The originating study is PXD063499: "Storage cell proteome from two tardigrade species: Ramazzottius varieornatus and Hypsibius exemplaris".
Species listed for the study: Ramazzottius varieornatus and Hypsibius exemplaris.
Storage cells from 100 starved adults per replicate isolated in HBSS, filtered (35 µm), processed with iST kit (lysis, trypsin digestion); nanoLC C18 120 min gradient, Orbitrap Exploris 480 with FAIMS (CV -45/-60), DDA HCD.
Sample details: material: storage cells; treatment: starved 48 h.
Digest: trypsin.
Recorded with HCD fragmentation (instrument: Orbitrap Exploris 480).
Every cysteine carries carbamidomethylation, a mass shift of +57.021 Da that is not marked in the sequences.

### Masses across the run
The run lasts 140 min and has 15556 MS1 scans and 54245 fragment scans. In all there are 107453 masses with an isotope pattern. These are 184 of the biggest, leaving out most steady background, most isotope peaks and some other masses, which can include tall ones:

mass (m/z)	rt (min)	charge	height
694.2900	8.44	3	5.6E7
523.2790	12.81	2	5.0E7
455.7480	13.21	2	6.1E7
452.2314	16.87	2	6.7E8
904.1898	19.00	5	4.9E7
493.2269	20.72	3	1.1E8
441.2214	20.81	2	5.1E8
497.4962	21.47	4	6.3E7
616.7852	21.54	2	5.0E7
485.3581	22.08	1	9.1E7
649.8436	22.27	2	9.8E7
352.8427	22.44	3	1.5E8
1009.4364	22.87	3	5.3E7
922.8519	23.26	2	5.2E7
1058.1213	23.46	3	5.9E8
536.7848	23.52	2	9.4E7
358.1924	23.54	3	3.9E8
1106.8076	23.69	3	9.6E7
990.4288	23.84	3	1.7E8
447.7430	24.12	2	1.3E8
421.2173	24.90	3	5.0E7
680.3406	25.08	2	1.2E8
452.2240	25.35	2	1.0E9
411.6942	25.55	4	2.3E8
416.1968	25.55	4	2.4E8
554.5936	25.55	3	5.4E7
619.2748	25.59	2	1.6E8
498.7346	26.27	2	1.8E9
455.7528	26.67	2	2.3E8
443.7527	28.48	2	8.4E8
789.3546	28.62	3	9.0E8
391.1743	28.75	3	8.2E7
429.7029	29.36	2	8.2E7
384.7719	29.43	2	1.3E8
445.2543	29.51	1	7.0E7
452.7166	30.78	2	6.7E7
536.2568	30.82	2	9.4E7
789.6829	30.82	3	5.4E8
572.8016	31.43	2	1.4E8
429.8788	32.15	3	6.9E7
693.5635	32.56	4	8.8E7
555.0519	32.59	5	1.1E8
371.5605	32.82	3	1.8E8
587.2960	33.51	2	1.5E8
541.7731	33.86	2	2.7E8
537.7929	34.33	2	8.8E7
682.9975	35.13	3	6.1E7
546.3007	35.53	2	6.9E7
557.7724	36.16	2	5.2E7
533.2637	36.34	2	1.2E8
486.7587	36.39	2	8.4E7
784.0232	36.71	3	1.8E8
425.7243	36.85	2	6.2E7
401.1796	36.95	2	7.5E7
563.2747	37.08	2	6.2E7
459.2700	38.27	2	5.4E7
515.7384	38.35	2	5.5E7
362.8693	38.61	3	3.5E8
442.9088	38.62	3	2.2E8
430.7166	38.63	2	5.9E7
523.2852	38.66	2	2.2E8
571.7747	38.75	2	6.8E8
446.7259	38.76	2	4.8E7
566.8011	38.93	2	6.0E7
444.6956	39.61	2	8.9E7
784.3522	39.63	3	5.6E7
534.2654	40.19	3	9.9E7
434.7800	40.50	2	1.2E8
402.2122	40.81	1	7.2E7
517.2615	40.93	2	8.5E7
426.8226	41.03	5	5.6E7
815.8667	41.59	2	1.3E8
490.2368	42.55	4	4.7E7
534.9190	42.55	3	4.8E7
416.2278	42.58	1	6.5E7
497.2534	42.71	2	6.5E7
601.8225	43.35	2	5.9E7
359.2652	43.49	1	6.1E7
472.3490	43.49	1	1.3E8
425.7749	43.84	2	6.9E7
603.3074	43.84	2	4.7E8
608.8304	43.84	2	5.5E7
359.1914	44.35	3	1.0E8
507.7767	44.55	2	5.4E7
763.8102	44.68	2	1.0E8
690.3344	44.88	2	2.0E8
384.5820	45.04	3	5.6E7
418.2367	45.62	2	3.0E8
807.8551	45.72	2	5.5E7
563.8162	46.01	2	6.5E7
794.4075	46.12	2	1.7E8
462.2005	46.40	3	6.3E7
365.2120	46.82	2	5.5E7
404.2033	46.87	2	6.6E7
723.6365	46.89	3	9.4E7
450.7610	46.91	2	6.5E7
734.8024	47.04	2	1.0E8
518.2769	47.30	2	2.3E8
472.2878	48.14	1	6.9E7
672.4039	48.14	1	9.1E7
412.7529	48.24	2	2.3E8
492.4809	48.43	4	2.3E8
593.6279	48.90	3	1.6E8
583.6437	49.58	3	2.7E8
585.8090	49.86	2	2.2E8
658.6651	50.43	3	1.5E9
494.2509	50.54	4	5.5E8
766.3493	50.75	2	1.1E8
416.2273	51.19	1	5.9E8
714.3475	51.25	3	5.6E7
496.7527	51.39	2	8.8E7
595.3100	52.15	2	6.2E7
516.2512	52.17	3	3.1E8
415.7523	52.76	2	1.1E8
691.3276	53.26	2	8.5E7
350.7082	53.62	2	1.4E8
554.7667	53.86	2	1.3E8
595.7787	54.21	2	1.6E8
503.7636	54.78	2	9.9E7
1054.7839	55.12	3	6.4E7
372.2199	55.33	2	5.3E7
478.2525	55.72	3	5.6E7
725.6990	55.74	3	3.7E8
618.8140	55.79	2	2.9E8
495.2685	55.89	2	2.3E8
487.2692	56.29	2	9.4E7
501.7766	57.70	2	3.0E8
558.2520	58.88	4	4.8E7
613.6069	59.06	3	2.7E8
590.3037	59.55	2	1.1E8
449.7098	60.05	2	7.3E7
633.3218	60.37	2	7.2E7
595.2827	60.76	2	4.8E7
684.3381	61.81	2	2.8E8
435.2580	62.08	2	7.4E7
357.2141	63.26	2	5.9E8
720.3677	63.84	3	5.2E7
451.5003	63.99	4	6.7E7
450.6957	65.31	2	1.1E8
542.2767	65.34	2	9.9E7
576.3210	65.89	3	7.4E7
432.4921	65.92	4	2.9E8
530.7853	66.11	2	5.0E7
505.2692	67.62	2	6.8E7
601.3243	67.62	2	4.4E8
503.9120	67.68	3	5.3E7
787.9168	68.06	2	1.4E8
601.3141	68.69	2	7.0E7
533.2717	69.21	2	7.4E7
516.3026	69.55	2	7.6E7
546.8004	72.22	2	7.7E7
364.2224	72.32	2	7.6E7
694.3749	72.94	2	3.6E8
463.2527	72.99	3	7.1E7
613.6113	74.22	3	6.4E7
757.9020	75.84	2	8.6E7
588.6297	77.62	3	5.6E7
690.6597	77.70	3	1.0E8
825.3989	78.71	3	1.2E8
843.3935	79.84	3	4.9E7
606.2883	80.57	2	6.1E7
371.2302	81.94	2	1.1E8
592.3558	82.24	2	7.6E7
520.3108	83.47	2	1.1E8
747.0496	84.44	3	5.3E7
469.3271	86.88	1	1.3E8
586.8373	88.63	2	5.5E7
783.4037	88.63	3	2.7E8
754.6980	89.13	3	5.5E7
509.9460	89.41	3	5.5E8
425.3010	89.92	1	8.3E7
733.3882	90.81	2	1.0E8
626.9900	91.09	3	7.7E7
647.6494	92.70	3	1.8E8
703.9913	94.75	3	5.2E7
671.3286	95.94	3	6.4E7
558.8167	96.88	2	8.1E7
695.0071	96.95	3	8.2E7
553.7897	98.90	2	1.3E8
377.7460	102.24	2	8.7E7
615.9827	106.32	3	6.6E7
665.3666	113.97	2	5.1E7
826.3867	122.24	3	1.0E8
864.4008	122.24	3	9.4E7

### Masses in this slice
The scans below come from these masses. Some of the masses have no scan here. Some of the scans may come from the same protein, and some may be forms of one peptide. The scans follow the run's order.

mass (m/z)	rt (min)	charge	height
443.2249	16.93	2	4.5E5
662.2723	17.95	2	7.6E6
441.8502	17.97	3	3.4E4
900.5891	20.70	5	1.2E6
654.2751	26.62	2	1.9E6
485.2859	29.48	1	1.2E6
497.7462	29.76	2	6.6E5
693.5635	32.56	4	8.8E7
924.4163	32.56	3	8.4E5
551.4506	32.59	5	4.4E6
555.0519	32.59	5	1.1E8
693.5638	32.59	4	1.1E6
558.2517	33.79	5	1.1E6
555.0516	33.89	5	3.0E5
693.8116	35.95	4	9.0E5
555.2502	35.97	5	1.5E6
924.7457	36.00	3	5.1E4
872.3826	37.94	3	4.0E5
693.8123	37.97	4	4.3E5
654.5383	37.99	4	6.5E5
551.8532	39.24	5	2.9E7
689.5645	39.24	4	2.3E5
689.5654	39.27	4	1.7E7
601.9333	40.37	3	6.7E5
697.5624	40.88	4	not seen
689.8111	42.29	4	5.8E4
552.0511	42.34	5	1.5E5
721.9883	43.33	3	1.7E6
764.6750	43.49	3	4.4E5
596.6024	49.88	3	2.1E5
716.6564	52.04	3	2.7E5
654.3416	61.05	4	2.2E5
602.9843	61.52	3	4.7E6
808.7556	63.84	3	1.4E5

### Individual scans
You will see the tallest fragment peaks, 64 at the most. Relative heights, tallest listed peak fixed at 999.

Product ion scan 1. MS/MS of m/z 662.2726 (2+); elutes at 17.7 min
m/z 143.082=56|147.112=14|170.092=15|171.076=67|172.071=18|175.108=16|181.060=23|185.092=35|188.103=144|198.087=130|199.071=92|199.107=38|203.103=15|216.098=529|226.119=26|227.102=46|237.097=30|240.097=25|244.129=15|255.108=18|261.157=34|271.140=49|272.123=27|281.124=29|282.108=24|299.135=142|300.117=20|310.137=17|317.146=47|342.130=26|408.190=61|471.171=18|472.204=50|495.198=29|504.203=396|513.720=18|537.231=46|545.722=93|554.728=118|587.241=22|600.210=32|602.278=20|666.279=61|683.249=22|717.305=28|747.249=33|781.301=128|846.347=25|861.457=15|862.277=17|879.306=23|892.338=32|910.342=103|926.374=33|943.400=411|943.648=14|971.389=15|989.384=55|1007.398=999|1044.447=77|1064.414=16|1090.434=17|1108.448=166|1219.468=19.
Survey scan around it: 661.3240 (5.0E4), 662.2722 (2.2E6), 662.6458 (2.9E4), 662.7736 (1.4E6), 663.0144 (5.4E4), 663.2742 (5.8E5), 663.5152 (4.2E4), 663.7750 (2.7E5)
Interpretation: NTTPEDEEM[Oxidation]NK
Assignment confidence: confident, 99%
Source protein: Vitellogenin (RvY_01073-1, A0A1D1UL42)
Interpreted peaks: [(147.112, "y1"), (261.157, "y2"), (408.190, "y3"), (537.231, "y4"), (666.279, "y5"), (781.301, "y6"), (910.342, "y7"), (1007.398, "y8"), (504.203, "y8++"), (1108.448, "y9"), (554.728, "y9++"), (216.098, "b2"), (317.146, "b3"), (244.129, "y2-NH3"), (602.278, "y5-CH4SO"), (717.305, "y6-CH4SO"), (846.347, "y7-CH4SO"), (892.338, "y7-H2O"), (943.400, "y8-CH4SO"), (989.384, "y8-H2O"), (472.204, "y8-CH4SO++"), (495.198, "y8-H2O++"), (1044.447, "y9-CH4SO"), (1090.434, "y9-H2O"), (545.722, "y9-H2O++"), (198.087, "b2-H2O"), (199.071, "b2-NH3"), (299.135, "b3-H2O"), (300.117, "b3-NH3"), (188.103, "a2"), (175.108, "int(TT-CO)"), (185.092, "int(TT-H2O)"), (199.107, "int(TP)"), (203.103, "int(TT)"), (227.102, "int(PE)"), (342.130, "int(PED)"), (471.171, "int(PEDE)"), (747.249, "int(PEDEEM[Oxidation])")]

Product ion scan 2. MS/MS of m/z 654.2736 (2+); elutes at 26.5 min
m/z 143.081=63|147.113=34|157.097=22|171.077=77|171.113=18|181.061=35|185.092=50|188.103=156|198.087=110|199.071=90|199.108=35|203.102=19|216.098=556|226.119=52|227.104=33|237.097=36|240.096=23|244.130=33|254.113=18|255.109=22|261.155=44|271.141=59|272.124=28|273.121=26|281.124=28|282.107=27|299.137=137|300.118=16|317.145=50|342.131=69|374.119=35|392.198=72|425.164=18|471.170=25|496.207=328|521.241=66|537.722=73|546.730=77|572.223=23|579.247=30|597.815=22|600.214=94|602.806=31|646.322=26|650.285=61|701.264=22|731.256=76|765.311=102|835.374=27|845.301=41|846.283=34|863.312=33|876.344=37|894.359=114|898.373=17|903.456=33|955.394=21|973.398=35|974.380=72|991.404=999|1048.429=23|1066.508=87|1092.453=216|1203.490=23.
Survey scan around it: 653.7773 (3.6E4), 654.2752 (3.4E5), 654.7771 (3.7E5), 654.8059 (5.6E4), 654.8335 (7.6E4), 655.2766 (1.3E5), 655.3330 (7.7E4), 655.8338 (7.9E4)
Relative to scan 1, this peptide measures about 16.00 Da lighter. Shared peaks include scan 1's b2, b3, y1 and y2. Moved by the same mass: that scan's y3 to 392.198, y4 to 521.241, y5 to 650.285, y6 to 765.311, y7 to 894.359.
Interpretation: NTTPEDEEMNK
Assignment confidence: confident, 99%
Source protein: Vitellogenin (RvY_01073-1, A0A1D1UL42)
Interpreted peaks: [(147.113, "y1"), (261.155, "y2"), (392.198, "y3"), (521.241, "y4"), (650.285, "y5"), (765.311, "y6"), (894.359, "y7"), (991.404, "y8"), (496.207, "y8++"), (1092.453, "y9"), (546.730, "y9++"), (216.098, "b2"), (317.145, "b3"), (244.130, "y2-NH3"), (876.344, "y7-H2O"), (973.398, "y8-H2O"), (974.380, "y8-NH3"), (537.722, "y9-H2O++"), (198.087, "b2-H2O"), (199.071, "b2-NH3"), (299.137, "b3-H2O"), (300.118, "b3-NH3"), (188.103, "a2"), (171.113, "int(TP-CO)"), (185.092, "int(TT-H2O)"), (199.108, "int(TP)"), (203.102, "int(TT)"), (227.104, "int(PE)"), (342.131, "int(PED)"), (374.119, "int(EDE)"), (471.170, "int(PEDE)"), (600.214, "int(PEDEE)"), (731.256, "int(PEDEEM)")]

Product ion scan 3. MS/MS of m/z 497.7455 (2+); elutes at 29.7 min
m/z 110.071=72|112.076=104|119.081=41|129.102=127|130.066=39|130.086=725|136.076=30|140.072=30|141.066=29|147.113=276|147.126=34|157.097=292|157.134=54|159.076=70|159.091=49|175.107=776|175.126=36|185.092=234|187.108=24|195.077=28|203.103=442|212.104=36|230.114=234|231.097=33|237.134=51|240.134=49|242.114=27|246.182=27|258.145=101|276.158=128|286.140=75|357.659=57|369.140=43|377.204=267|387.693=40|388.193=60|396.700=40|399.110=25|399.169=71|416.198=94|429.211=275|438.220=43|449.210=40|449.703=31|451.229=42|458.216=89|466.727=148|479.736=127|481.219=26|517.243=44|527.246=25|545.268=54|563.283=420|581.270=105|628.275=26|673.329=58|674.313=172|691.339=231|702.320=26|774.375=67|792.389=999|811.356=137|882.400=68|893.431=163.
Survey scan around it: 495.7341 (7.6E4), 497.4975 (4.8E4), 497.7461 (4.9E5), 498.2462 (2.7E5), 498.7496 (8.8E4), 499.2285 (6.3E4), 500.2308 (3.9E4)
Interpretation: TTTQWTEK
Assignment confidence: confident, 99%
Source protein: Vitellogenin (RvY_01073-1, A0A1D1UL42)
Interpreted peaks: [(147.113, "y1"), (276.158, "y2"), (377.204, "y3"), (563.283, "y4"), (691.339, "y5"), (792.389, "y6"), (396.700, "y6++"), (893.431, "y7"), (203.103, "b2"), (129.102, "y1-H2O"), (130.086, "y1-NH3"), (258.145, "y2-H2O"), (545.268, "y4-H2O"), (673.329, "y5-H2O"), (674.313, "y5-NH3"), (774.375, "y6-H2O"), (387.693, "y6-H2O++"), (438.220, "y7-H2O++"), (185.092, "b2-H2O"), (286.140, "b3-H2O"), (175.107, "a2"), (212.104, "int(TQ-H2O)"), (230.114, "int(TQ)"), (231.097, "int(TE)"), (517.243, "int(TTQW)"), (159.091, "imm W")]

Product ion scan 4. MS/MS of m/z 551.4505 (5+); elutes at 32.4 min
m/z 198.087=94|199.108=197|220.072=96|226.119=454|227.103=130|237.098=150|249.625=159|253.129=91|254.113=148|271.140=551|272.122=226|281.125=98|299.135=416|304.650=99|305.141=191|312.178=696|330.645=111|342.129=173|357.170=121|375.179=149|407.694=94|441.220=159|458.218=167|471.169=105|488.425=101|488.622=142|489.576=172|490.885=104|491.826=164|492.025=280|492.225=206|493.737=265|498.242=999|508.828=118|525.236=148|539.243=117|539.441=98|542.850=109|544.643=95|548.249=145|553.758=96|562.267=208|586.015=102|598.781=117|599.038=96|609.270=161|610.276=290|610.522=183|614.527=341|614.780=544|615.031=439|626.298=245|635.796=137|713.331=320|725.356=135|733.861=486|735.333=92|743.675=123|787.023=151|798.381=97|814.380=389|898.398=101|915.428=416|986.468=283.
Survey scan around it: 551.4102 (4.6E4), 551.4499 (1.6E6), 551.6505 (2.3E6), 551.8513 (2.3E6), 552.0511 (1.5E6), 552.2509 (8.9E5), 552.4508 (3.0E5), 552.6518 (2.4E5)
Interpretation: NT[Dehydrated]TPEDEEM[Oxidation]NKPVFHATTSQGEHR
Assignment confidence: possible, 50%
Close rivals: NTT[Dehydrated]PEDEEM[Oxidation]NKPVFHATTSQGEHR, unlikely, 30%
Source protein: Vitellogenin (RvY_01073-1, A0A1D1UL42), if the peptide is right
Interpreted peaks (top candidate): [(312.178, "y2"), (441.220, "y3"), (498.242, "y4"), (249.625, "y4++"), (626.298, "y5"), (713.331, "y6"), (357.170, "y6++"), (814.380, "y7"), (407.694, "y7++"), (915.428, "y8"), (458.218, "y8++"), (986.468, "y9"), (493.737, "y9++"), (562.267, "y10++"), (375.179, "y10+++"), (635.796, "y11++"), (733.861, "y13++"), (489.576, "y13+++"), (743.675, "y19+++"), (491.826, "y21^5"), (198.087, "b2"), (299.135, "b3"), (609.270, "y5-NH3"), (304.650, "y5-H2O++"), (305.141, "y5-NH3++"), (898.398, "y8-NH3"), (553.758, "y10-NH3++"), (281.125, "b3-H2O"), (271.140, "a3"), (199.108, "int(TP)"), (227.103, "int(PE)"), (342.129, "int(PED)"), (471.169, "int(PEDE)"), (492.025, "y21^5 M+1"), (492.225, "y21^5 M+2")]

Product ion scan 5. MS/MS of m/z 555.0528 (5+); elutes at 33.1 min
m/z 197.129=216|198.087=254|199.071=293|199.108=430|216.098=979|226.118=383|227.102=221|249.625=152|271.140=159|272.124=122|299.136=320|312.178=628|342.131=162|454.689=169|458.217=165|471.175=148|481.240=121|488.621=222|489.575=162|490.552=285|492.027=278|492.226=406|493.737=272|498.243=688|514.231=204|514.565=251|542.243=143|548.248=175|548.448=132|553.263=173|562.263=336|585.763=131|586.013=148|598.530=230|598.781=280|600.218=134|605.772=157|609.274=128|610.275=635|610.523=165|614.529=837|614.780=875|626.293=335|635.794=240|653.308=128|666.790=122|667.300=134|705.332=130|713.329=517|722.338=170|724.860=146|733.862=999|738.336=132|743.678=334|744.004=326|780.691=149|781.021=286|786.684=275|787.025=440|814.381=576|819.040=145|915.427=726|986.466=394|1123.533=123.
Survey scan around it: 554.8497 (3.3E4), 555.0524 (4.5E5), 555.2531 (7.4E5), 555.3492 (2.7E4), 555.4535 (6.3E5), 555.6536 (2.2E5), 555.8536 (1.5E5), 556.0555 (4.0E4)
Interpretation: NTTPEDEEM[Oxidation]NKPVFHATTSQGEHR
Assignment confidence: confident, 99%
Source protein: Vitellogenin (RvY_01073-1, A0A1D1UL42)
Interpreted peaks: [(312.178, "y2"), (498.243, "y4"), (249.625, "y4++"), (626.293, "y5"), (713.329, "y6"), (814.381, "y7"), (915.427, "y8"), (458.217, "y8++"), (986.466, "y9"), (493.737, "y9++"), (1123.533, "y10"), (562.263, "y10++"), (635.794, "y11++"), (733.862, "y13++"), (489.575, "y13+++"), (705.332, "y18+++"), (743.678, "y19+++"), (786.684, "y20+++"), (819.040, "y21+++"), (216.098, "b2"), (609.274, "y5-NH3"), (553.263, "y10-H2O++"), (724.860, "y13-H2O++"), (198.087, "b2-H2O"), (199.071, "b2-NH3"), (299.136, "b3-H2O"), (197.129, "int(PV)"), (199.108, "int(TP)"), (227.102, "int(PE)"), (342.131, "int(PED)"), (471.175, "int(PEDE)"), (600.218, "int(PEDEE)"), (787.025, "y20+++ M+1")]

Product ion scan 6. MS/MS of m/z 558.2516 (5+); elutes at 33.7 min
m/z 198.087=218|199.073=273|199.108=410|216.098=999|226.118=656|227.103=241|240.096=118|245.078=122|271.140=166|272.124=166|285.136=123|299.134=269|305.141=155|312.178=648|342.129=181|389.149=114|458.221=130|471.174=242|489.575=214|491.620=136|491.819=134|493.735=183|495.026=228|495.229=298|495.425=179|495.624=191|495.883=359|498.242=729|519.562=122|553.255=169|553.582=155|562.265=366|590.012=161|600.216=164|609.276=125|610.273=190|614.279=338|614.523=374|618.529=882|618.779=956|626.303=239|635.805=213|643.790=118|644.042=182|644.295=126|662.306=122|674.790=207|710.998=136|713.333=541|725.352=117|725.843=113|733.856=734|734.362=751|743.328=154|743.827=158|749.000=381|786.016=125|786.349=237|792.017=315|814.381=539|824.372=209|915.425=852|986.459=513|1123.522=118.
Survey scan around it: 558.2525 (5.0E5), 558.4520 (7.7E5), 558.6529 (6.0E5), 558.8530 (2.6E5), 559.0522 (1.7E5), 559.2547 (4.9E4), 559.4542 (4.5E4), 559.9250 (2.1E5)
Compared with scan 5, this peptide measures about 15.99 Da heavier. The peaks in common include that scan's y8++, y9, y9++, y10, y10++, y11++, y13++ and y13+++. Shifted by that mass, divided by the ion's charge: scan 5's y19+++ to 749.000, y20+++ to 792.017, y21+++ to 824.372.
Interpretation: NTTPEDEEM[Dioxidation]NKPVFHATTSQGEHR
Assignment confidence: likely, 80%
Source protein: Vitellogenin (RvY_01073-1, A0A1D1UL42), if the peptide is right
Interpreted peaks: [(312.178, "y2"), (498.242, "y4"), (626.303, "y5"), (713.333, "y6"), (814.381, "y7"), (915.425, "y8"), (458.221, "y8++"), (986.459, "y9"), (493.735, "y9++"), (1123.522, "y10"), (562.265, "y10++"), (635.805, "y11++"), (733.856, "y13++"), (489.575, "y13+++"), (749.000, "y19+++"), (792.017, "y20+++"), (824.372, "y21+++"), (495.026, "y21^5"), (216.098, "b2"), (609.276, "y5-NH3"), (305.141, "y5-NH3++"), (553.255, "y10-H2O++"), (725.352, "y13-NH3++"), (198.087, "b2-H2O"), (199.073, "b2-NH3"), (299.134, "b3-H2O"), (199.108, "int(TP)"), (227.103, "int(PE)"), (245.078, "int(ED)"), (285.136, "int(FH)"), (342.129, "int(PED)"), (471.174, "int(PEDE)"), (600.216, "int(PEDEE)"), (495.229, "y21^5 M+1"), (734.362, "y13++ M+1")]

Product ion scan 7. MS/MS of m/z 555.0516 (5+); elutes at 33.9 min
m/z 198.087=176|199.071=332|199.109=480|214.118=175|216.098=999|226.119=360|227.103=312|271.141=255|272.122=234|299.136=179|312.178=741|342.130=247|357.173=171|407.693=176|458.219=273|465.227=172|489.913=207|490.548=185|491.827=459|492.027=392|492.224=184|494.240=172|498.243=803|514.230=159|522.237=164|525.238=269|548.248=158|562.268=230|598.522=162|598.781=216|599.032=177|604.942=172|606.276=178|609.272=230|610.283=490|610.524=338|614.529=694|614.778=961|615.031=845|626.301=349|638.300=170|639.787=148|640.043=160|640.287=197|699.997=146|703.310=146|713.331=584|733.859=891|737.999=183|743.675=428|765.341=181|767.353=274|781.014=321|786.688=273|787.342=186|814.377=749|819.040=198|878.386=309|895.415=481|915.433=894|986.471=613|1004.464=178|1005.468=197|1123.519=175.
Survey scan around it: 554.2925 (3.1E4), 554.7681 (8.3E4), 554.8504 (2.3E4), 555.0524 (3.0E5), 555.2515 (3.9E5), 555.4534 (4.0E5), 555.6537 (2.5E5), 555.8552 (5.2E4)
The same precursor as scan 5. Recurring here: that scan's y8++, y9, y10, y10++, y13++, y19+++, y20+++ and y21+++.
Interpretation: NTTPEDEEM[Oxidation]NKPVFHATTSQGEHR
Assignment confidence: confident, 99%
Source protein: Vitellogenin (RvY_01073-1, A0A1D1UL42)
Interpreted peaks: [(312.178, "y2"), (498.243, "y4"), (626.301, "y5"), (713.331, "y6"), (357.173, "y6++"), (814.377, "y7"), (407.693, "y7++"), (915.433, "y8"), (458.219, "y8++"), (986.471, "y9"), (1123.519, "y10"), (562.268, "y10++"), (733.859, "y13++"), (743.675, "y19+++"), (786.688, "y20+++"), (819.040, "y21+++"), (491.827, "y21^5"), (216.098, "b2"), (609.272, "y5-NH3"), (198.087, "b2-H2O"), (199.071, "b2-NH3"), (299.136, "b3-H2O"), (525.238, "b5-H2O"), (199.109, "int(TP)"), (227.103, "int(PE)"), (342.130, "int(PED)"), (492.027, "y21^5 M+1"), (492.224, "y21^5 M+2")]

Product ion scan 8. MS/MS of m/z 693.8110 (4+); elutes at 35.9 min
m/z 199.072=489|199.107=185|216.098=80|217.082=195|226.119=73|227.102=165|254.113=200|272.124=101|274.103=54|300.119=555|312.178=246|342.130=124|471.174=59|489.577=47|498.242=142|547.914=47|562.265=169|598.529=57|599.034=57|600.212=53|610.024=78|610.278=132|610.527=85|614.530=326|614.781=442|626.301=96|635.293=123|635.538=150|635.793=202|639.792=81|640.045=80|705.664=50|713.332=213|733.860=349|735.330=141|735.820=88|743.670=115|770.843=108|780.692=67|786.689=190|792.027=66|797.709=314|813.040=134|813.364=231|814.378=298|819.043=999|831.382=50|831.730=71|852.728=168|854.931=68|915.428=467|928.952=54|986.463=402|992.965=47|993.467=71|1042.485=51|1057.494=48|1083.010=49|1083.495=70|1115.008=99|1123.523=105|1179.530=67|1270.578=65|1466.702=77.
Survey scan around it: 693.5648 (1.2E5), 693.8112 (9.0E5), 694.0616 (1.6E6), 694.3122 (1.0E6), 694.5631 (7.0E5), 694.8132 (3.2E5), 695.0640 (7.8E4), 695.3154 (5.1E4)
Compared with scan 5, this peptide measures about 0.99 Da heavier. The peaks in common include that scan's y10, y10++, y11++, y13++, y13+++, y19+++, y20+++ and y21+++. Moved by the same mass: that scan's b2 to 217.082.
Interpretation: N[Deamidated]TTPEDEEM[Oxidation]NKPVFHATTSQGEHR
Assignment confidence: probable, 85%
Source protein: Vitellogenin (RvY_01073-1, A0A1D1UL42)
Interpreted peaks: [(312.178, "y2"), (498.242, "y4"), (626.301, "y5"), (713.332, "y6"), (814.378, "y7"), (915.428, "y8"), (986.463, "y9"), (1123.523, "y10"), (562.265, "y10++"), (1270.578, "y11"), (635.793, "y11++"), (1466.702, "y13"), (733.860, "y13++"), (489.577, "y13+++"), (854.931, "y15++"), (992.965, "y17++"), (1057.494, "y18++"), (1115.008, "y19++"), (743.670, "y19+++"), (1179.530, "y20++"), (786.689, "y20+++"), (819.043, "y21+++"), (614.530, "y21++++"), (852.728, "y22+++"), (639.792, "y22++++"), (217.082, "b2"), (1083.010, "y19-CH4SO++"), (199.072, "b2-H2O"), (300.119, "b3-H2O"), (199.107, "int(TP)"), (216.098, "int(SQ)"), (227.102, "int(PE)"), (342.130, "int(PED)"), (471.174, "int(PEDE)"), (600.212, "int(PEDEE)"), (614.781, "y21++++ M+1"), (640.045, "y22++++ M+1"), (993.467, "y17++ M+1")]

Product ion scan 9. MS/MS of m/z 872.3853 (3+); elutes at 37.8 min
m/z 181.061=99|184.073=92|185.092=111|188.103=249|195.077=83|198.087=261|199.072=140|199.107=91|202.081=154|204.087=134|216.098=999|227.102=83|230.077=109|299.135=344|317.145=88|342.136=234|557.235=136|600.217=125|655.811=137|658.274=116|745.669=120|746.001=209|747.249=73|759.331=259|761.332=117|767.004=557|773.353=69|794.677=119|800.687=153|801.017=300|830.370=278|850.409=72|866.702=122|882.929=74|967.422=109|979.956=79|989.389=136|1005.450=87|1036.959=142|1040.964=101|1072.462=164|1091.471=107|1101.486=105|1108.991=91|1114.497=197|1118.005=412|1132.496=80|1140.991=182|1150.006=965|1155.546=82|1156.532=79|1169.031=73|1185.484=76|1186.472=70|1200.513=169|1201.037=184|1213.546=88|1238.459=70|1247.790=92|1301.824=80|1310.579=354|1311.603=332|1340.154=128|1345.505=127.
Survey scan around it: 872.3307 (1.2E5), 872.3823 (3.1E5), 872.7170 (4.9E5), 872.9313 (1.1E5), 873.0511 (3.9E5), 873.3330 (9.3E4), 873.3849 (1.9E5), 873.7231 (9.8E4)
Compared with scan 7, this peptide measures about 156.09 Da lighter. Shared peaks include that scan's b2. Shifted by that mass, divided by the ion's charge: scan 7's y6 to 557.235 (y5 here), y8 to 759.331 (y7 here), y9 to 830.370 (y8 here), y10 to 967.422 (y9 here), y13++ to 655.811 (y12++ here).
Interpretation: NTTPEDEEM[Oxidation]NKPVFHATTSQGEH
Assignment confidence: confident, 99%
Source protein: Vitellogenin (RvY_01073-1, A0A1D1UL42)
Interpreted peaks: [(342.136, "y3"), (557.235, "y5"), (759.331, "y7"), (830.370, "y8"), (967.422, "y9"), (1114.497, "y10"), (1213.546, "y11"), (655.811, "y12++"), (850.409, "y15++"), (1036.959, "y18++"), (1101.486, "y19++"), (1150.006, "y20++"), (767.004, "y20+++"), (1200.513, "y21++"), (800.687, "y21+++"), (216.098, "b2"), (317.145, "b3"), (658.274, "b6"), (1118.005, "y20-CH4SO++"), (1140.991, "y20-H2O++"), (198.087, "b2-H2O"), (199.072, "b2-NH3"), (299.135, "b3-H2O"), (188.103, "a2"), (866.702, "precursor-NH3+++"), (199.107, "int(TP)"), (227.102, "int(PE)"), (600.217, "int(PEDEE)"), (747.249, "int(PEDEEM[Oxidation])"), (801.017, "y21+++ M+1")]

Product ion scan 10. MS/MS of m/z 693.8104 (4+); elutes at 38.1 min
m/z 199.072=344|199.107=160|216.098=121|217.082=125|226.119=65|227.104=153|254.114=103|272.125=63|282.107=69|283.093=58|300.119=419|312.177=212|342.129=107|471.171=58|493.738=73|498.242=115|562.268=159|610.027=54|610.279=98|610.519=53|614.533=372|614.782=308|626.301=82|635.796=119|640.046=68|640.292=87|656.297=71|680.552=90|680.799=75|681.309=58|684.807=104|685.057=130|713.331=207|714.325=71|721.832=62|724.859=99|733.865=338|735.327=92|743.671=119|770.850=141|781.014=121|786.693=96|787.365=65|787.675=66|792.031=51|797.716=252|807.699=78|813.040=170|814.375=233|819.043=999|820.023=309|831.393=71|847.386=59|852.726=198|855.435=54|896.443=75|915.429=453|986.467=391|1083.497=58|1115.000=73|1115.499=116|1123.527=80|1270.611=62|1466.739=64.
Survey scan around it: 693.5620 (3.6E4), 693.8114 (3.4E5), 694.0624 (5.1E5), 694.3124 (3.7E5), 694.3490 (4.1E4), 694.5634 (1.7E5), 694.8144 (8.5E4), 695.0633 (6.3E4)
Same precursor as scan 8, but 2 min later. A modification may sit on another residue here, which would move the fragments between the two sites. Recurring here: that scan's y6, y7, y8, y9, y10, y10++, y11++ and y13++.
Interpretation: NTTPEDEEM[Oxidation]N[Deamidated]KPVFHATTSQGEHR
Assignment confidence: possible, 60%
Close rivals: N[Deamidated]TTPEDEEM[Oxidation]NKPVFHATTSQGEHR, unlikely, 35%
Source protein: Vitellogenin (RvY_01073-1, A0A1D1UL42)
Interpreted peaks (top candidate): [(312.177, "y2"), (498.242, "y4"), (626.301, "y5"), (713.331, "y6"), (814.375, "y7"), (915.429, "y8"), (986.467, "y9"), (493.738, "y9++"), (1123.527, "y10"), (562.268, "y10++"), (1270.611, "y11"), (635.796, "y11++"), (1466.739, "y13"), (733.865, "y13++"), (855.435, "y15++"), (1115.499, "y19++"), (216.098, "b2"), (724.859, "y13-H2O++"), (1083.497, "y19-CH4SO++"), (199.072, "b2-NH3"), (300.119, "b3-NH3"), (342.129, "int(PED)"), (471.171, "int(PEDE)")]

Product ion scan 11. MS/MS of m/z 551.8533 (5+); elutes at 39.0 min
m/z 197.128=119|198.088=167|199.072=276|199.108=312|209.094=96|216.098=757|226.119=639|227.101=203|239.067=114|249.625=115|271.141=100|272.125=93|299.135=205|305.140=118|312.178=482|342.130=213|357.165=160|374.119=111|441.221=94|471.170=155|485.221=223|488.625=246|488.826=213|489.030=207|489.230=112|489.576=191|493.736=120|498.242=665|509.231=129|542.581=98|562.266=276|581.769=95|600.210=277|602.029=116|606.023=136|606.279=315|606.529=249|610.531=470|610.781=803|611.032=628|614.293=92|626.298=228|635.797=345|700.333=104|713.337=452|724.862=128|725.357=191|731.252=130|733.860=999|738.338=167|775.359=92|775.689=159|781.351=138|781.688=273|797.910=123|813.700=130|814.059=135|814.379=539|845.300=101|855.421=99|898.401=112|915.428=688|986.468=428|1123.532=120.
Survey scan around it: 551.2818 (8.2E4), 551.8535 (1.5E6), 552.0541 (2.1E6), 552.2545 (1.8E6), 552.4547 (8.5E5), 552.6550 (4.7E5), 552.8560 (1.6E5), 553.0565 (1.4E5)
Against scan 7, the neutral mass is about 15.99 Da lighter. Shared peaks include that scan's y6, y6++, y7, y8, y9, y10, y10++ and y13++. Shifted by that mass, divided by the ion's charge: scan 7's y19+++ to 738.338, y20+++ to 781.351, y21+++ to 813.700, y21^5 to 488.625.
Interpretation: NTTPEDEEMNKPVFHATTSQGEHR
Assignment confidence: confident, 99%
Source protein: Vitellogenin (RvY_01073-1, A0A1D1UL42)
Interpreted peaks: [(312.178, "y2"), (441.221, "y3"), (498.242, "y4"), (249.625, "y4++"), (626.298, "y5"), (713.337, "y6"), (357.165, "y6++"), (814.379, "y7"), (915.428, "y8"), (986.468, "y9"), (493.736, "y9++"), (1123.532, "y10"), (562.266, "y10++"), (635.797, "y11++"), (733.860, "y13++"), (489.576, "y13+++"), (797.910, "y14++"), (738.338, "y19+++"), (781.351, "y20+++"), (813.700, "y21+++"), (488.625, "y21^5"), (216.098, "b2"), (305.140, "y5-NH3++"), (898.401, "y8-NH3"), (485.221, "y9-NH3++"), (724.862, "y13-H2O++"), (725.357, "y13-NH3++"), (198.088, "b2-H2O"), (199.072, "b2-NH3"), (299.135, "b3-H2O"), (197.128, "int(PV)"), (199.108, "int(TP)"), (209.094, "int(PE-H2O)"), (227.101, "int(PE)"), (342.130, "int(PED)"), (374.119, "int(EDE)"), (471.170, "int(PEDE)"), (731.252, "int(PEDEEM)"), (488.826, "y21^5 M+1"), (489.030, "y21^5 M+2"), (489.230, "y21^5 M+3"), (781.688, "y20+++ M+1")]

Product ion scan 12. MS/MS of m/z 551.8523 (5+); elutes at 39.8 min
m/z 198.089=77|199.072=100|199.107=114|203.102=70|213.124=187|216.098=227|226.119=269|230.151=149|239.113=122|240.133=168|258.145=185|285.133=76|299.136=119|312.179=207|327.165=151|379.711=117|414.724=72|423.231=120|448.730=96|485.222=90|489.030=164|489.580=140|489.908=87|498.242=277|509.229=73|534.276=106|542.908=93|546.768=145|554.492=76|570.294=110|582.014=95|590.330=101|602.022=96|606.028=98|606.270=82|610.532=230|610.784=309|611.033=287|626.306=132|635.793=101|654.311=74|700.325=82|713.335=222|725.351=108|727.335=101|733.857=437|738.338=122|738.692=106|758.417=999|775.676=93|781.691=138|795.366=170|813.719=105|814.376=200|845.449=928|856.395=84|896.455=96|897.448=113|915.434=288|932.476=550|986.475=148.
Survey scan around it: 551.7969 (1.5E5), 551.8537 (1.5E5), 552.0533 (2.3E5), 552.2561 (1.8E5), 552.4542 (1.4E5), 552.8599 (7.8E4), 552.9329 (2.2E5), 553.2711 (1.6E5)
Same precursor as scan 11. Shared peaks include scan 11's y6, y7, y8, y9, y11++, y13++, y13+++ and y19+++.
Interpretation: NTTPEDEEMNKPVFHATTSQGEHR
Assignment confidence: confident, 99%
Source protein: Vitellogenin (RvY_01073-1, A0A1D1UL42)
Interpreted peaks: [(312.179, "y2"), (498.242, "y4"), (626.306, "y5"), (713.335, "y6"), (814.376, "y7"), (915.434, "y8"), (986.475, "y9"), (635.793, "y11++"), (733.857, "y13++"), (489.580, "y13+++"), (570.294, "y15+++"), (738.338, "y19+++"), (813.719, "y21+++"), (216.098, "b2"), (485.222, "y9-NH3++"), (725.351, "y13-NH3++"), (198.089, "b2-H2O"), (199.072, "b2-NH3"), (299.136, "b3-H2O")]

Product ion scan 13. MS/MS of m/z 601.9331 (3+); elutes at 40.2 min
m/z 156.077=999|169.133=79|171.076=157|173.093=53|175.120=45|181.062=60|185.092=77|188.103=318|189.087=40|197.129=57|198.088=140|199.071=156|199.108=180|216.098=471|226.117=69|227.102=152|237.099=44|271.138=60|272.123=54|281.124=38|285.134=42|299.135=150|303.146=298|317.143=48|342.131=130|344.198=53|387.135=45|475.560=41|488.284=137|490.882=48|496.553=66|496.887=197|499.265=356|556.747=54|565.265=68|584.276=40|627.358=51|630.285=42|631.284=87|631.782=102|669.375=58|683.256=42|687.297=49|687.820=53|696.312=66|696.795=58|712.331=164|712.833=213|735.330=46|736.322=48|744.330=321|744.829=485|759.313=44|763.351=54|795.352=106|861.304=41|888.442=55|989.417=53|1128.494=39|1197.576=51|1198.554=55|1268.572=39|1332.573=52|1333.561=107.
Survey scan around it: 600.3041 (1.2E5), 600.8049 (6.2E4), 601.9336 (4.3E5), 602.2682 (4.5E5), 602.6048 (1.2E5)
Relative to scan 1, the neutral mass is about 480.25 Da heavier. The peaks in common include scan 1's b2 and b3. Shifted by that mass, divided by the ion's charge: that scan's y1 to 627.358 (y5 here), y3 to 888.442 (y7 here), y8++ to 744.330 (y12++ here).
Interpretation: NTTPEDEEM[Oxidation]NKPVFH
Assignment confidence: confident, 99%
Source protein: Vitellogenin (RvY_01073-1, A0A1D1UL42)
Interpreted peaks: [(156.077, "y1"), (303.146, "y2"), (499.265, "y4"), (627.358, "y5"), (888.442, "y7"), (631.284, "y10++"), (744.330, "y12++"), (496.553, "y12+++"), (216.098, "b2"), (317.143, "b3"), (285.134, "y2-H2O"), (1128.494, "y9-H2O"), (687.297, "y11-NH3++"), (712.331, "y12-CH4SO++"), (735.330, "y12-H2O++"), (198.088, "b2-H2O"), (199.071, "b2-NH3"), (299.135, "b3-H2O"), (188.103, "a2"), (169.133, "int(PV-CO)"), (197.129, "int(PV)"), (199.108, "int(TP)"), (227.102, "int(PE)"), (342.131, "int(PED)"), (344.198, "int(PVF)"), (631.782, "y10++ M+1"), (712.833, "y12-CH4SO++ M+1"), (744.829, "y12++ M+1")]

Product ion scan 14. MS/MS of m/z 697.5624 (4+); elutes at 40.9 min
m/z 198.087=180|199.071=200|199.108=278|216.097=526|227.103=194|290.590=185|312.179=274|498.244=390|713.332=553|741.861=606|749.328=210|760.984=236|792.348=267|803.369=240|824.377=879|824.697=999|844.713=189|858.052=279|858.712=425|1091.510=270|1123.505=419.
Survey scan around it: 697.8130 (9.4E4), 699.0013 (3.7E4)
Interpretation: NTTPEDEEM[Oxidation]NKP[Oxidation]VFHATTSQGEHR
Assignment confidence: unlikely, 20%
Close rivals: NTTPEDEEM[Oxidation]NKPVFH[Oxidation]ATTSQGEHR, unlikely, 15%
Source protein: Vitellogenin (RvY_01073-1, A0A1D1UL42), if the peptide is right
Interpreted peaks (top candidate): [(312.179, "y2"), (498.244, "y4"), (713.332, "y6"), (741.861, "y13++"), (824.377, "y21+++"), (858.052, "y22+++"), (216.097, "b2"), (198.087, "b2-H2O"), (199.071, "b2-NH3"), (199.108, "int(TP)"), (227.103, "int(PE)")]

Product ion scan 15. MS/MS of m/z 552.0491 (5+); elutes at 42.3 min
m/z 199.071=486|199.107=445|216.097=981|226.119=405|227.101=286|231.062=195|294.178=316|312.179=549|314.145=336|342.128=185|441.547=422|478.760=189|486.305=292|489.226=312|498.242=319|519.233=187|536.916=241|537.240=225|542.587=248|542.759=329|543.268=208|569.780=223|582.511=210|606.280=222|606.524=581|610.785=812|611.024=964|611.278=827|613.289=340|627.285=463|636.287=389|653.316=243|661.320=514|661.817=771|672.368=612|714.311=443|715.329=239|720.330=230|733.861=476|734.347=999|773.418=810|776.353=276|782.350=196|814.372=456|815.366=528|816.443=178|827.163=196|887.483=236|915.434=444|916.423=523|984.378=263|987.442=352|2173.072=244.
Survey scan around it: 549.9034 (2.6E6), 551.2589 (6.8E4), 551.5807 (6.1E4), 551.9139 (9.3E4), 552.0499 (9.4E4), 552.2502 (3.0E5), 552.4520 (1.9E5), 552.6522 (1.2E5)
Compared with scan 11, this peptide measures about 0.98 Da heavier. The peaks in common include scan 11's b2, y2 and y4. Shifted by that mass: scan 11's y5 to 627.285, y6 to 714.311, y7 to 815.366, y8 to 916.423, y9 to 987.442.
Interpretation: NTTPEDEEMNKPVFHATTSQ[Deamidated]GEHR
Assignment confidence: probable, 90%
Source protein: Vitellogenin (RvY_01073-1, A0A1D1UL42)
Interpreted peaks: [(312.179, "y2"), (498.242, "y4"), (627.285, "y5"), (314.145, "y5++"), (714.311, "y6"), (815.366, "y7"), (916.423, "y8"), (987.442, "y9"), (636.287, "y11++"), (734.347, "y13++"), (216.097, "b2"), (199.071, "b2-NH3"), (342.128, "int(PED)")]

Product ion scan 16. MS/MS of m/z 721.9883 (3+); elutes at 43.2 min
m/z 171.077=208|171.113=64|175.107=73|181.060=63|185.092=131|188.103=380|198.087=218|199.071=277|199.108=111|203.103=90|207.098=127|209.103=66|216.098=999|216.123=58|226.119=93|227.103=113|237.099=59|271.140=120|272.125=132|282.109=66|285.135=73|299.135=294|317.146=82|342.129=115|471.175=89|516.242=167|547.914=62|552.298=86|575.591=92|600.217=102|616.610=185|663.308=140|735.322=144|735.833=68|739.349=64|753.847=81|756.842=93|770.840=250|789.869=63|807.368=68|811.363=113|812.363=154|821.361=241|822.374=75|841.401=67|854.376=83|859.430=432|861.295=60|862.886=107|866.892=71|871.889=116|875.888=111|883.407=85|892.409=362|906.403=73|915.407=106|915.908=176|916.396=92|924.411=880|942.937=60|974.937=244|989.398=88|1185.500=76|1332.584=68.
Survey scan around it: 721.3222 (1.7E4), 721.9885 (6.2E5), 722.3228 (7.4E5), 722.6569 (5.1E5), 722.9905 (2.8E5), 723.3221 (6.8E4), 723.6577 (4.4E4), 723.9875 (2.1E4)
Relative to scan 13, this peptide measures about 360.17 Da heavier. Shared peaks include scan 13's b2 and b3. Shifted by that mass, divided by the ion's charge: that scan's y1 to 516.242 (y5 here), y2 to 663.308 (y6 here), y4 to 859.430 (y8 here), y10++ to 811.363 (y14++ here), y12++ to 924.411 (y16++ here).
Interpretation: NTTPEDEEM[Oxidation]NKPVFHATTS
Assignment confidence: confident, 99%
Source protein: Vitellogenin (RvY_01073-1, A0A1D1UL42)
Interpreted peaks: [(207.098, "y2"), (516.242, "y5"), (663.308, "y6"), (859.430, "y8"), (753.847, "y13++"), (811.363, "y14++"), (875.888, "y15++"), (924.411, "y16++"), (616.610, "y16+++"), (974.937, "y17++"), (216.098, "b2"), (317.146, "b3"), (892.409, "y16-CH4SO++"), (915.407, "y16-H2O++"), (942.937, "y17-CH4SO++"), (198.087, "b2-H2O"), (199.071, "b2-NH3"), (299.135, "b3-H2O"), (188.103, "a2"), (171.113, "int(TP-CO)"), (175.107, "int(TT-CO)"), (185.092, "int(TT-H2O)"), (199.108, "int(TP)"), (203.103, "int(TT)"), (209.103, "int(HA)"), (227.103, "int(PE)"), (285.135, "int(FH)"), (342.129, "int(PED)"), (471.175, "int(PEDE)"), (552.298, "int(PVFHA)"), (600.217, "int(PEDEE)"), (915.908, "y16-H2O++ M+1")]

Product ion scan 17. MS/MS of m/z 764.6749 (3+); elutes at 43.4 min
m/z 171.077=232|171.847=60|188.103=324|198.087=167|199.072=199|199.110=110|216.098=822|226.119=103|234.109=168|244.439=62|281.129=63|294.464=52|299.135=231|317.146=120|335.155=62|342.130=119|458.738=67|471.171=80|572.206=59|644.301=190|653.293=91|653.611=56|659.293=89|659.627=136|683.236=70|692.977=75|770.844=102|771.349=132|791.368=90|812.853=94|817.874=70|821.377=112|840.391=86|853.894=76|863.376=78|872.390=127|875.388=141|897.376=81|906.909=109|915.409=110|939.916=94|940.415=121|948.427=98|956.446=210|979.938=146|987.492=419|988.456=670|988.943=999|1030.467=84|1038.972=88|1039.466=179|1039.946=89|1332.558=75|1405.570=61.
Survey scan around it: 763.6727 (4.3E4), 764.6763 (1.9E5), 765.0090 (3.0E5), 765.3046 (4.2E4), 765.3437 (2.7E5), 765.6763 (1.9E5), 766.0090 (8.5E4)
Against scan 16, the neutral mass is about 128.06 Da heavier. The peaks in common include scan 16's b2 and b3. Moved by the same mass, divided by the ion's charge: scan 16's y2 to 335.155 (y3 here), y5 to 644.301 (y6 here), y6 to 791.368 (y7 here), y8 to 987.492 (y9 here), y13++ to 817.874 (y14++ here).
Interpretation: NTTPEDEEM[Oxidation]NKPVFHATTSQ
Assignment confidence: confident, 99%
Source protein: Vitellogenin (RvY_01073-1, A0A1D1UL42)
Interpreted peaks: [(234.109, "y2"), (335.155, "y3"), (644.301, "y6"), (791.368, "y7"), (987.492, "y9"), (817.874, "y14++"), (875.388, "y15++"), (939.916, "y16++"), (659.293, "y17+++"), (1038.972, "y18++"), (692.977, "y18+++"), (216.098, "b2"), (317.146, "b3"), (979.938, "y17-NH3++"), (198.087, "b2-H2O"), (199.072, "b2-NH3"), (299.135, "b3-H2O"), (188.103, "a2"), (199.110, "int(TP)"), (342.130, "int(PED)"), (471.171, "int(PEDE)"), (659.627, "y17+++ M+1"), (940.415, "y16++ M+1"), (1039.466, "y18++ M+1")]

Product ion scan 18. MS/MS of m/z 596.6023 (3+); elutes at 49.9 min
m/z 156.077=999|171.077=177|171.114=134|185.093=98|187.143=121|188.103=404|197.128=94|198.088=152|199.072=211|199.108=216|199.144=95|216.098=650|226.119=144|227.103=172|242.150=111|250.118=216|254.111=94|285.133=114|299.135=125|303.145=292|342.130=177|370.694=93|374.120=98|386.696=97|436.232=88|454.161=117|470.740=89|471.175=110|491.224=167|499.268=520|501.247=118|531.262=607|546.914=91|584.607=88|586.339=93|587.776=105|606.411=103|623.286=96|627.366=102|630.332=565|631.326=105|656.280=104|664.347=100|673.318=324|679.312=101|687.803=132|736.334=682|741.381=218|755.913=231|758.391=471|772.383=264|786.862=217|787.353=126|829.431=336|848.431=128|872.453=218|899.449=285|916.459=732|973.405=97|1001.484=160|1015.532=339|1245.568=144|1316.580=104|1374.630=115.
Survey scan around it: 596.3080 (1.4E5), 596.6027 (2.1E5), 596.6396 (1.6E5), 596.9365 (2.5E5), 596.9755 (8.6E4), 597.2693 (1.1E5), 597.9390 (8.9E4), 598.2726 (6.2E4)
Relative to scan 13, this peptide measures about 15.99 Da lighter. Recurring here: scan 13's b2, y1, y2, y4 and y5. Moved by the same mass, divided by the ion's charge: scan 13's y7 to 872.453, y10++ to 623.286, y12++ to 736.334, y12+++ to 491.224.
Interpretation: NTTPEDEEMNKPVFH
Assignment confidence: confident, 99%
Source protein: Vitellogenin (RvY_01073-1, A0A1D1UL42)
Interpreted peaks: [(156.077, "y1"), (303.145, "y2"), (499.268, "y4"), (627.366, "y5"), (872.453, "y7"), (1001.484, "y8"), (501.247, "y8++"), (1245.568, "y10"), (623.286, "y10++"), (687.803, "y11++"), (736.334, "y12++"), (491.224, "y12+++"), (786.862, "y13++"), (216.098, "b2"), (285.133, "y2-H2O"), (198.088, "b2-H2O"), (199.072, "b2-NH3"), (299.135, "b3-H2O"), (188.103, "a2"), (342.130, "int(PED)"), (374.120, "int(EDE)"), (471.175, "int(PEDE)")]

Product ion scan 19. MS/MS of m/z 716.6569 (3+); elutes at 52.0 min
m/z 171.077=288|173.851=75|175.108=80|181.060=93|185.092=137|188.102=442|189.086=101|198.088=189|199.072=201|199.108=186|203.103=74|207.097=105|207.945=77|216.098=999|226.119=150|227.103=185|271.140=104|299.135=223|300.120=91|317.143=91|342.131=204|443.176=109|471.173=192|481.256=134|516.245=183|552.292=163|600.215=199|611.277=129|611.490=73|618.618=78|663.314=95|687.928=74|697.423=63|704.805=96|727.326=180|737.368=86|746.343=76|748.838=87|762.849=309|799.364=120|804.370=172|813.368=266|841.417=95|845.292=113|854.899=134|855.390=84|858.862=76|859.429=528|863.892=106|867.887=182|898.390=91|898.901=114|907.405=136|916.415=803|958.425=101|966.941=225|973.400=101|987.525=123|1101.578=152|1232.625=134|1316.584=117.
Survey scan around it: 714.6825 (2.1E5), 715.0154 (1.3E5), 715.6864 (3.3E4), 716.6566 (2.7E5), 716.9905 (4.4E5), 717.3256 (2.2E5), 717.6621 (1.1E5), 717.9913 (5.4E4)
Relative to scan 16, the neutral mass is about 15.99 Da lighter. Shared peaks include that scan's b2, b3, y2, y5, y6 and y8. Moved by the same mass, divided by the ion's charge: scan 16's y15++ to 867.887, y16++ to 916.415, y16+++ to 611.277, y17++ to 966.941.
Interpretation: NTTPEDEEMNKPVFHATTS
Assignment confidence: confident, 99%
Source protein: Vitellogenin (RvY_01073-1, A0A1D1UL42)
Interpreted peaks: [(207.097, "y2"), (516.245, "y5"), (663.314, "y6"), (859.429, "y8"), (987.525, "y9"), (1101.578, "y10"), (1232.625, "y11"), (867.887, "y15++"), (916.415, "y16++"), (611.277, "y16+++"), (966.941, "y17++"), (216.098, "b2"), (317.143, "b3"), (189.086, "y2-H2O"), (841.417, "y8-H2O"), (907.405, "y16-H2O++"), (958.425, "y17-NH3++"), (198.088, "b2-H2O"), (199.072, "b2-NH3"), (299.135, "b3-H2O"), (300.120, "b3-NH3"), (188.102, "a2"), (175.108, "int(TT-CO)"), (185.092, "int(TT-H2O)"), (199.108, "int(TP)"), (203.103, "int(TT)"), (227.103, "int(PE)"), (342.131, "int(PED)"), (443.176, "int(TPED)"), (471.173, "int(PEDE)"), (481.256, "int(PVFH)"), (552.292, "int(PVFHA)"), (600.215, "int(PEDEE)")]

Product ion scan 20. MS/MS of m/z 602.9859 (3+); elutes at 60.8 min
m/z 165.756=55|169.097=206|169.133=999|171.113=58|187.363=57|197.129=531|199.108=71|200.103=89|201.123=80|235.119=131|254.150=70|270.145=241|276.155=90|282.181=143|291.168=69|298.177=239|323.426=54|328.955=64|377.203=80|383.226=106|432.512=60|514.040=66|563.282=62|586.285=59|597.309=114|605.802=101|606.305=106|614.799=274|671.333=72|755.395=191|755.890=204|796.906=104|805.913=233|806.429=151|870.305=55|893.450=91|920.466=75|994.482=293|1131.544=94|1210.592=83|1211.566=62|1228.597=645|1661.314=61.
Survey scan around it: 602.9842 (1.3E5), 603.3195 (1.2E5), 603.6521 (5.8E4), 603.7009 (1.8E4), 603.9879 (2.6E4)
Relative to scan 3, the neutral mass is about 812.46 Da heavier. The peaks in common include scan 3's y2, y3 and y4.
Interpretation: PVTPALPHTTTQWTEK
Assignment confidence: confident, 99%
Source protein: Vitellogenin (RvY_01073-1, A0A1D1UL42)
Interpreted peaks: [(276.155, "y2"), (377.203, "y3"), (563.282, "y4"), (994.482, "y8"), (1131.544, "y9"), (1228.597, "y10"), (614.799, "y10++"), (755.395, "y13++"), (805.913, "y14++"), (197.129, "b2"), (298.177, "b3"), (1210.592, "y10-H2O"), (1211.566, "y10-NH3"), (605.802, "y10-H2O++"), (796.906, "y14-H2O++"), (169.133, "a2"), (597.309, "precursor-NH3+++"), (169.097, "int(PA)"), (171.113, "int(TP-CO)"), (199.108, "int(TP)"), (201.123, "int(VT)"), (235.119, "int(PH)"), (270.145, "int(TPA)"), (282.181, "int(PAL)"), (383.226, "int(TPAL)"), (606.305, "y10-H2O++ M+1")]

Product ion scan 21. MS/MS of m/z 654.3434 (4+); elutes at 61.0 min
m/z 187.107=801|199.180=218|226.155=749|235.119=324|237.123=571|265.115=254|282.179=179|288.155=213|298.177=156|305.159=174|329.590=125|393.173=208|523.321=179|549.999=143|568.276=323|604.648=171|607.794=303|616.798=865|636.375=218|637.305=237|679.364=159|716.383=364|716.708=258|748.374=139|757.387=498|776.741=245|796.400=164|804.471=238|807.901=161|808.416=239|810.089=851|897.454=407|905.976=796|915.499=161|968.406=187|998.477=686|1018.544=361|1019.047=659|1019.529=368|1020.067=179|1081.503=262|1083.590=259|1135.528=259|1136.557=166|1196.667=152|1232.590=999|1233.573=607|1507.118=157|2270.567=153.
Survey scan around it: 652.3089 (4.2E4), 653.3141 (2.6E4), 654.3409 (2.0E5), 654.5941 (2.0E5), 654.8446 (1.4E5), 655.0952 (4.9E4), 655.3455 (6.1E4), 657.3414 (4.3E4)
Interpretation: SVTYQPKPVTPALPHTTTQW[Trp->Kynurenin]TEK
Assignment confidence: unlikely, 35%
Source protein: Vitellogenin (RvY_01073-1, A0A1D1UL42), if the peptide is right
Interpreted peaks: [(998.477, "y8"), (1135.528, "y9"), (568.276, "y9++"), (1232.590, "y10"), (616.798, "y10++"), (757.387, "y13++"), (905.976, "y16++"), (1018.544, "y18++"), (679.364, "y18+++"), (810.089, "y21+++"), (187.107, "b2"), (288.155, "b3"), (607.794, "y10-H2O++"), (748.374, "y13-H2O++"), (897.454, "y16-NH3++"), (1083.590, "b10-H2O"), (226.155, "int(PK)"), (235.119, "int(PH)"), (282.179, "int(PAL)"), (298.177, "int(PVT)"), (393.173, "int(TYQ)"), (523.321, "int(PKPVT)"), (1019.047, "y18++ M+1")]

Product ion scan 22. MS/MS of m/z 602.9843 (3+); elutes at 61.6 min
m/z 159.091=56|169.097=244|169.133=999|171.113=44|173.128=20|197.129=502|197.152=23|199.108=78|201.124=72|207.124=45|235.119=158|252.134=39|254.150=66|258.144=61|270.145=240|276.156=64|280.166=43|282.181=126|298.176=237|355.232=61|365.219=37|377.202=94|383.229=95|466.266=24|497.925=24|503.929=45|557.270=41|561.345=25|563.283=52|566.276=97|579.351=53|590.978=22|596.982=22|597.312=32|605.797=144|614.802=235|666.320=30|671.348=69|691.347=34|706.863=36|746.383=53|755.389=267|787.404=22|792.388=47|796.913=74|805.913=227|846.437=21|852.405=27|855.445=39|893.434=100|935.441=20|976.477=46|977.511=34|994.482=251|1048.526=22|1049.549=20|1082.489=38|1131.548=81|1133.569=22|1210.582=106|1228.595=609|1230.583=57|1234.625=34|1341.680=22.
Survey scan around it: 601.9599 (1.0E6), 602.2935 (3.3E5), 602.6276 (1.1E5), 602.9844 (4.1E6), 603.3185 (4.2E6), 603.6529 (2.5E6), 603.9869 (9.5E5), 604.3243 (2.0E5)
The same precursor as scan 20. The peaks in common include that scan's y3, y4, y8, y9, y10, y10++, y13++ and y14++.
Interpretation: PVTPALPHTTTQWTEK
Assignment confidence: confident, 99%
Source protein: Vitellogenin (RvY_01073-1, A0A1D1UL42)
Interpreted peaks: [(276.156, "y2"), (377.202, "y3"), (563.283, "y4"), (691.347, "y5"), (792.388, "y6"), (893.434, "y7"), (994.482, "y8"), (1131.548, "y9"), (566.276, "y9++"), (1228.595, "y10"), (614.802, "y10++"), (1341.680, "y11"), (671.348, "y11++"), (706.863, "y12++"), (755.389, "y13++"), (503.929, "y13+++"), (805.913, "y14++"), (855.445, "y15++"), (197.129, "b2"), (298.176, "b3"), (466.266, "b5"), (579.351, "b6"), (258.144, "y2-H2O"), (976.477, "y8-H2O"), (557.270, "y9-H2O++"), (1210.582, "y10-H2O"), (605.797, "y10-H2O++"), (746.383, "y13-H2O++"), (796.913, "y14-H2O++"), (846.437, "y15-H2O++"), (280.166, "b3-H2O"), (561.345, "b6-H2O"), (169.133, "a2"), (596.982, "precursor-H2O+++"), (597.312, "precursor-NH3+++"), (169.097, "int(PA)"), (171.113, "int(TP-CO)"), (173.128, "int(VT-CO)"), (199.108, "int(TP)"), (201.124, "int(VT)"), (207.124, "int(PH-CO)"), (235.119, "int(PH)"), (252.134, "int(TPA-H2O)"), (270.145, "int(TPA)"), (282.181, "int(PAL)"), (383.229, "int(TPAL)"), (666.320, "int(PHTTTQ)"), (159.091, "imm W")]

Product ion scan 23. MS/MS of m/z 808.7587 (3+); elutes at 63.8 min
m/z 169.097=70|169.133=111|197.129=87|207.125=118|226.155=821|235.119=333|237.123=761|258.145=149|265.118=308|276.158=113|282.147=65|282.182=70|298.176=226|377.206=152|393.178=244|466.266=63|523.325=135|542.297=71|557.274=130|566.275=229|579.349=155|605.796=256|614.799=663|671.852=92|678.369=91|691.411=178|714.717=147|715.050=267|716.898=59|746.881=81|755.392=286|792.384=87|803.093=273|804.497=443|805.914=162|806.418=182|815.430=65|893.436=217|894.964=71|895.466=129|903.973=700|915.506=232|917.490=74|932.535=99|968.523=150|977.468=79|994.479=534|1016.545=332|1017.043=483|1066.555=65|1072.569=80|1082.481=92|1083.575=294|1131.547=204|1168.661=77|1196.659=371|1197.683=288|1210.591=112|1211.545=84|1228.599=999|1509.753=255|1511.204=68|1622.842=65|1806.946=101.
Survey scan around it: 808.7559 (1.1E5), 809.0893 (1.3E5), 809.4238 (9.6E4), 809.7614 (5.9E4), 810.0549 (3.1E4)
Relative to scan 20, the neutral mass is about 617.32 Da heavier. Recurring here: that scan's y2, y3, y8, y9, y10, y10++, y13++ and y14++. Moved by the same mass: that scan's b3 to 915.506 (b8 here).
Interpretation: TYQPKPVTPALPHTTTQWTEK
Assignment confidence: confident, 99%
Source protein: Vitellogenin (RvY_01073-1, A0A1D1UL42)
Interpreted peaks: [(276.158, "y2"), (377.206, "y3"), (282.147, "y4++"), (792.384, "y6"), (893.436, "y7"), (994.479, "y8"), (1131.547, "y9"), (566.275, "y9++"), (1228.599, "y10"), (614.799, "y10++"), (1509.753, "y13"), (755.392, "y13++"), (805.914, "y14++"), (1806.946, "y16"), (903.973, "y16++"), (1016.545, "y18++"), (265.118, "b2"), (393.178, "b3"), (915.506, "b8"), (1083.575, "b10"), (542.297, "b10++"), (1196.659, "b11"), (258.145, "y2-H2O"), (977.468, "y8-NH3"), (557.274, "y9-H2O++"), (1210.591, "y10-H2O"), (605.796, "y10-H2O++"), (746.881, "y13-NH3++"), (894.964, "y16-H2O++"), (895.466, "y16-NH3++"), (1066.555, "b10-NH3"), (237.123, "a2"), (803.093, "precursor-NH3+++"), (169.097, "int(PA)"), (169.133, "int(PV-CO)"), (197.129, "int(PV)"), (207.125, "int(PH-CO)"), (226.155, "int(PK)"), (235.119, "int(PH)"), (282.182, "int(PAL)"), (298.176, "int(PVT)"), (466.266, "int(PVTPA)"), (523.325, "int(PKPVT)"), (579.349, "int(PVTPAL)"), (806.418, "y14++ M+1"), (1017.043, "y18++ M+1")]

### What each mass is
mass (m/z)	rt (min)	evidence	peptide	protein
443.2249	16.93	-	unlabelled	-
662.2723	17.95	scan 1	NTTPEDEEM[Oxidation]NK	Vitellogenin (A0A1D1UL42)
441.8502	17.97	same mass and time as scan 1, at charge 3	NTTPEDEEM[Oxidation]NK	Vitellogenin (A0A1D1UL42)
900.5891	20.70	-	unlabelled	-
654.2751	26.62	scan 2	NTTPEDEEMNK	Vitellogenin (A0A1D1UL42)
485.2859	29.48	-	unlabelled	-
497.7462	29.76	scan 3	TTTQWTEK	Vitellogenin (A0A1D1UL42)
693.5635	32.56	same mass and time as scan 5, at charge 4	NTTPEDEEM[Oxidation]NKPVFHATTSQGEHR	Vitellogenin (A0A1D1UL42)
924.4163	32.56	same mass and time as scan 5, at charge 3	NTTPEDEEM[Oxidation]NKPVFHATTSQGEHR	Vitellogenin (A0A1D1UL42)
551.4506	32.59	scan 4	NT[Dehydrated]TPEDEEM[Oxidation]NKPVFHATTSQGEHR (only a guess)	Vitellogenin (A0A1D1UL42), if the peptide is right
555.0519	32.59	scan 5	NTTPEDEEM[Oxidation]NKPVFHATTSQGEHR	Vitellogenin (A0A1D1UL42)
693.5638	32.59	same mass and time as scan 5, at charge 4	NTTPEDEEM[Oxidation]NKPVFHATTSQGEHR	Vitellogenin (A0A1D1UL42)
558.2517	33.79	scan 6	NTTPEDEEM[Dioxidation]NKPVFHATTSQGEHR (uncertain)	Vitellogenin (A0A1D1UL42), if the peptide is right
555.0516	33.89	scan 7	NTTPEDEEM[Oxidation]NKPVFHATTSQGEHR	Vitellogenin (A0A1D1UL42)
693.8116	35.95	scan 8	N[Deamidated]TTPEDEEM[Oxidation]NKPVFHATTSQGEHR	Vitellogenin (A0A1D1UL42)
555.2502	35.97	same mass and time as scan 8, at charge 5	N[Deamidated]TTPEDEEM[Oxidation]NKPVFHATTSQGEHR	Vitellogenin (A0A1D1UL42)
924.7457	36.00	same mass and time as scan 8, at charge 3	N[Deamidated]TTPEDEEM[Oxidation]NKPVFHATTSQGEHR	Vitellogenin (A0A1D1UL42)
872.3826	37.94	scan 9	NTTPEDEEM[Oxidation]NKPVFHATTSQGEH	Vitellogenin (A0A1D1UL42)
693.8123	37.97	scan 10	NTTPEDEEM[Oxidation]N[Deamidated]KPVFHATTSQGEHR (site uncertain)	Vitellogenin (A0A1D1UL42)
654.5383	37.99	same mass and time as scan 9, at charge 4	NTTPEDEEM[Oxidation]NKPVFHATTSQGEH	Vitellogenin (A0A1D1UL42)
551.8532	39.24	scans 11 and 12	NTTPEDEEMNKPVFHATTSQGEHR	Vitellogenin (A0A1D1UL42)
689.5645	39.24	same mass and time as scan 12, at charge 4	NTTPEDEEMNKPVFHATTSQGEHR	Vitellogenin (A0A1D1UL42)
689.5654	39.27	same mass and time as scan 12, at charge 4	NTTPEDEEMNKPVFHATTSQGEHR	Vitellogenin (A0A1D1UL42)
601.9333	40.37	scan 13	NTTPEDEEM[Oxidation]NKPVFH	Vitellogenin (A0A1D1UL42)
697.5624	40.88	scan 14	NTTPEDEEM[Oxidation]NKP[Oxidation]VFHATTSQGEHR (only a guess)	Vitellogenin (A0A1D1UL42), if the peptide is right
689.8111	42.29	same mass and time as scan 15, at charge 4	NTTPEDEEMNKPVFHATTSQ[Deamidated]GEHR	Vitellogenin (A0A1D1UL42)
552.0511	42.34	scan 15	NTTPEDEEMNKPVFHATTSQ[Deamidated]GEHR	Vitellogenin (A0A1D1UL42)
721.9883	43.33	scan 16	NTTPEDEEM[Oxidation]NKPVFHATTS	Vitellogenin (A0A1D1UL42)
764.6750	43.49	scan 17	NTTPEDEEM[Oxidation]NKPVFHATTSQ	Vitellogenin (A0A1D1UL42)
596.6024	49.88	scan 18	NTTPEDEEMNKPVFH	Vitellogenin (A0A1D1UL42)
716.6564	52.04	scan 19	NTTPEDEEMNKPVFHATTS	Vitellogenin (A0A1D1UL42)
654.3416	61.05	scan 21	SVTYQPKPVTPALPHTTTQW[Trp->Kynurenin]TEK (only a guess)	Vitellogenin (A0A1D1UL42), if the peptide is right
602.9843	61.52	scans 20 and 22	PVTPALPHTTTQWTEK	Vitellogenin (A0A1D1UL42)
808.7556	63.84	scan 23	TYQPKPVTPALPHTTTQWTEK	Vitellogenin (A0A1D1UL42)

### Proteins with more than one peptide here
- Scans 1, 2, 3, 5, 7, 8, 9, 10, 11, 12, 13, 15, 16, 17, 18, 19, 20, 22 and 23: 9 peptides of Vitellogenin (RvY_01073-1, A0A1D1UL42). These scans cover residues 1095-1139 of its 1785 residues. Scans 4, 6, 14 and 21 may belong here too.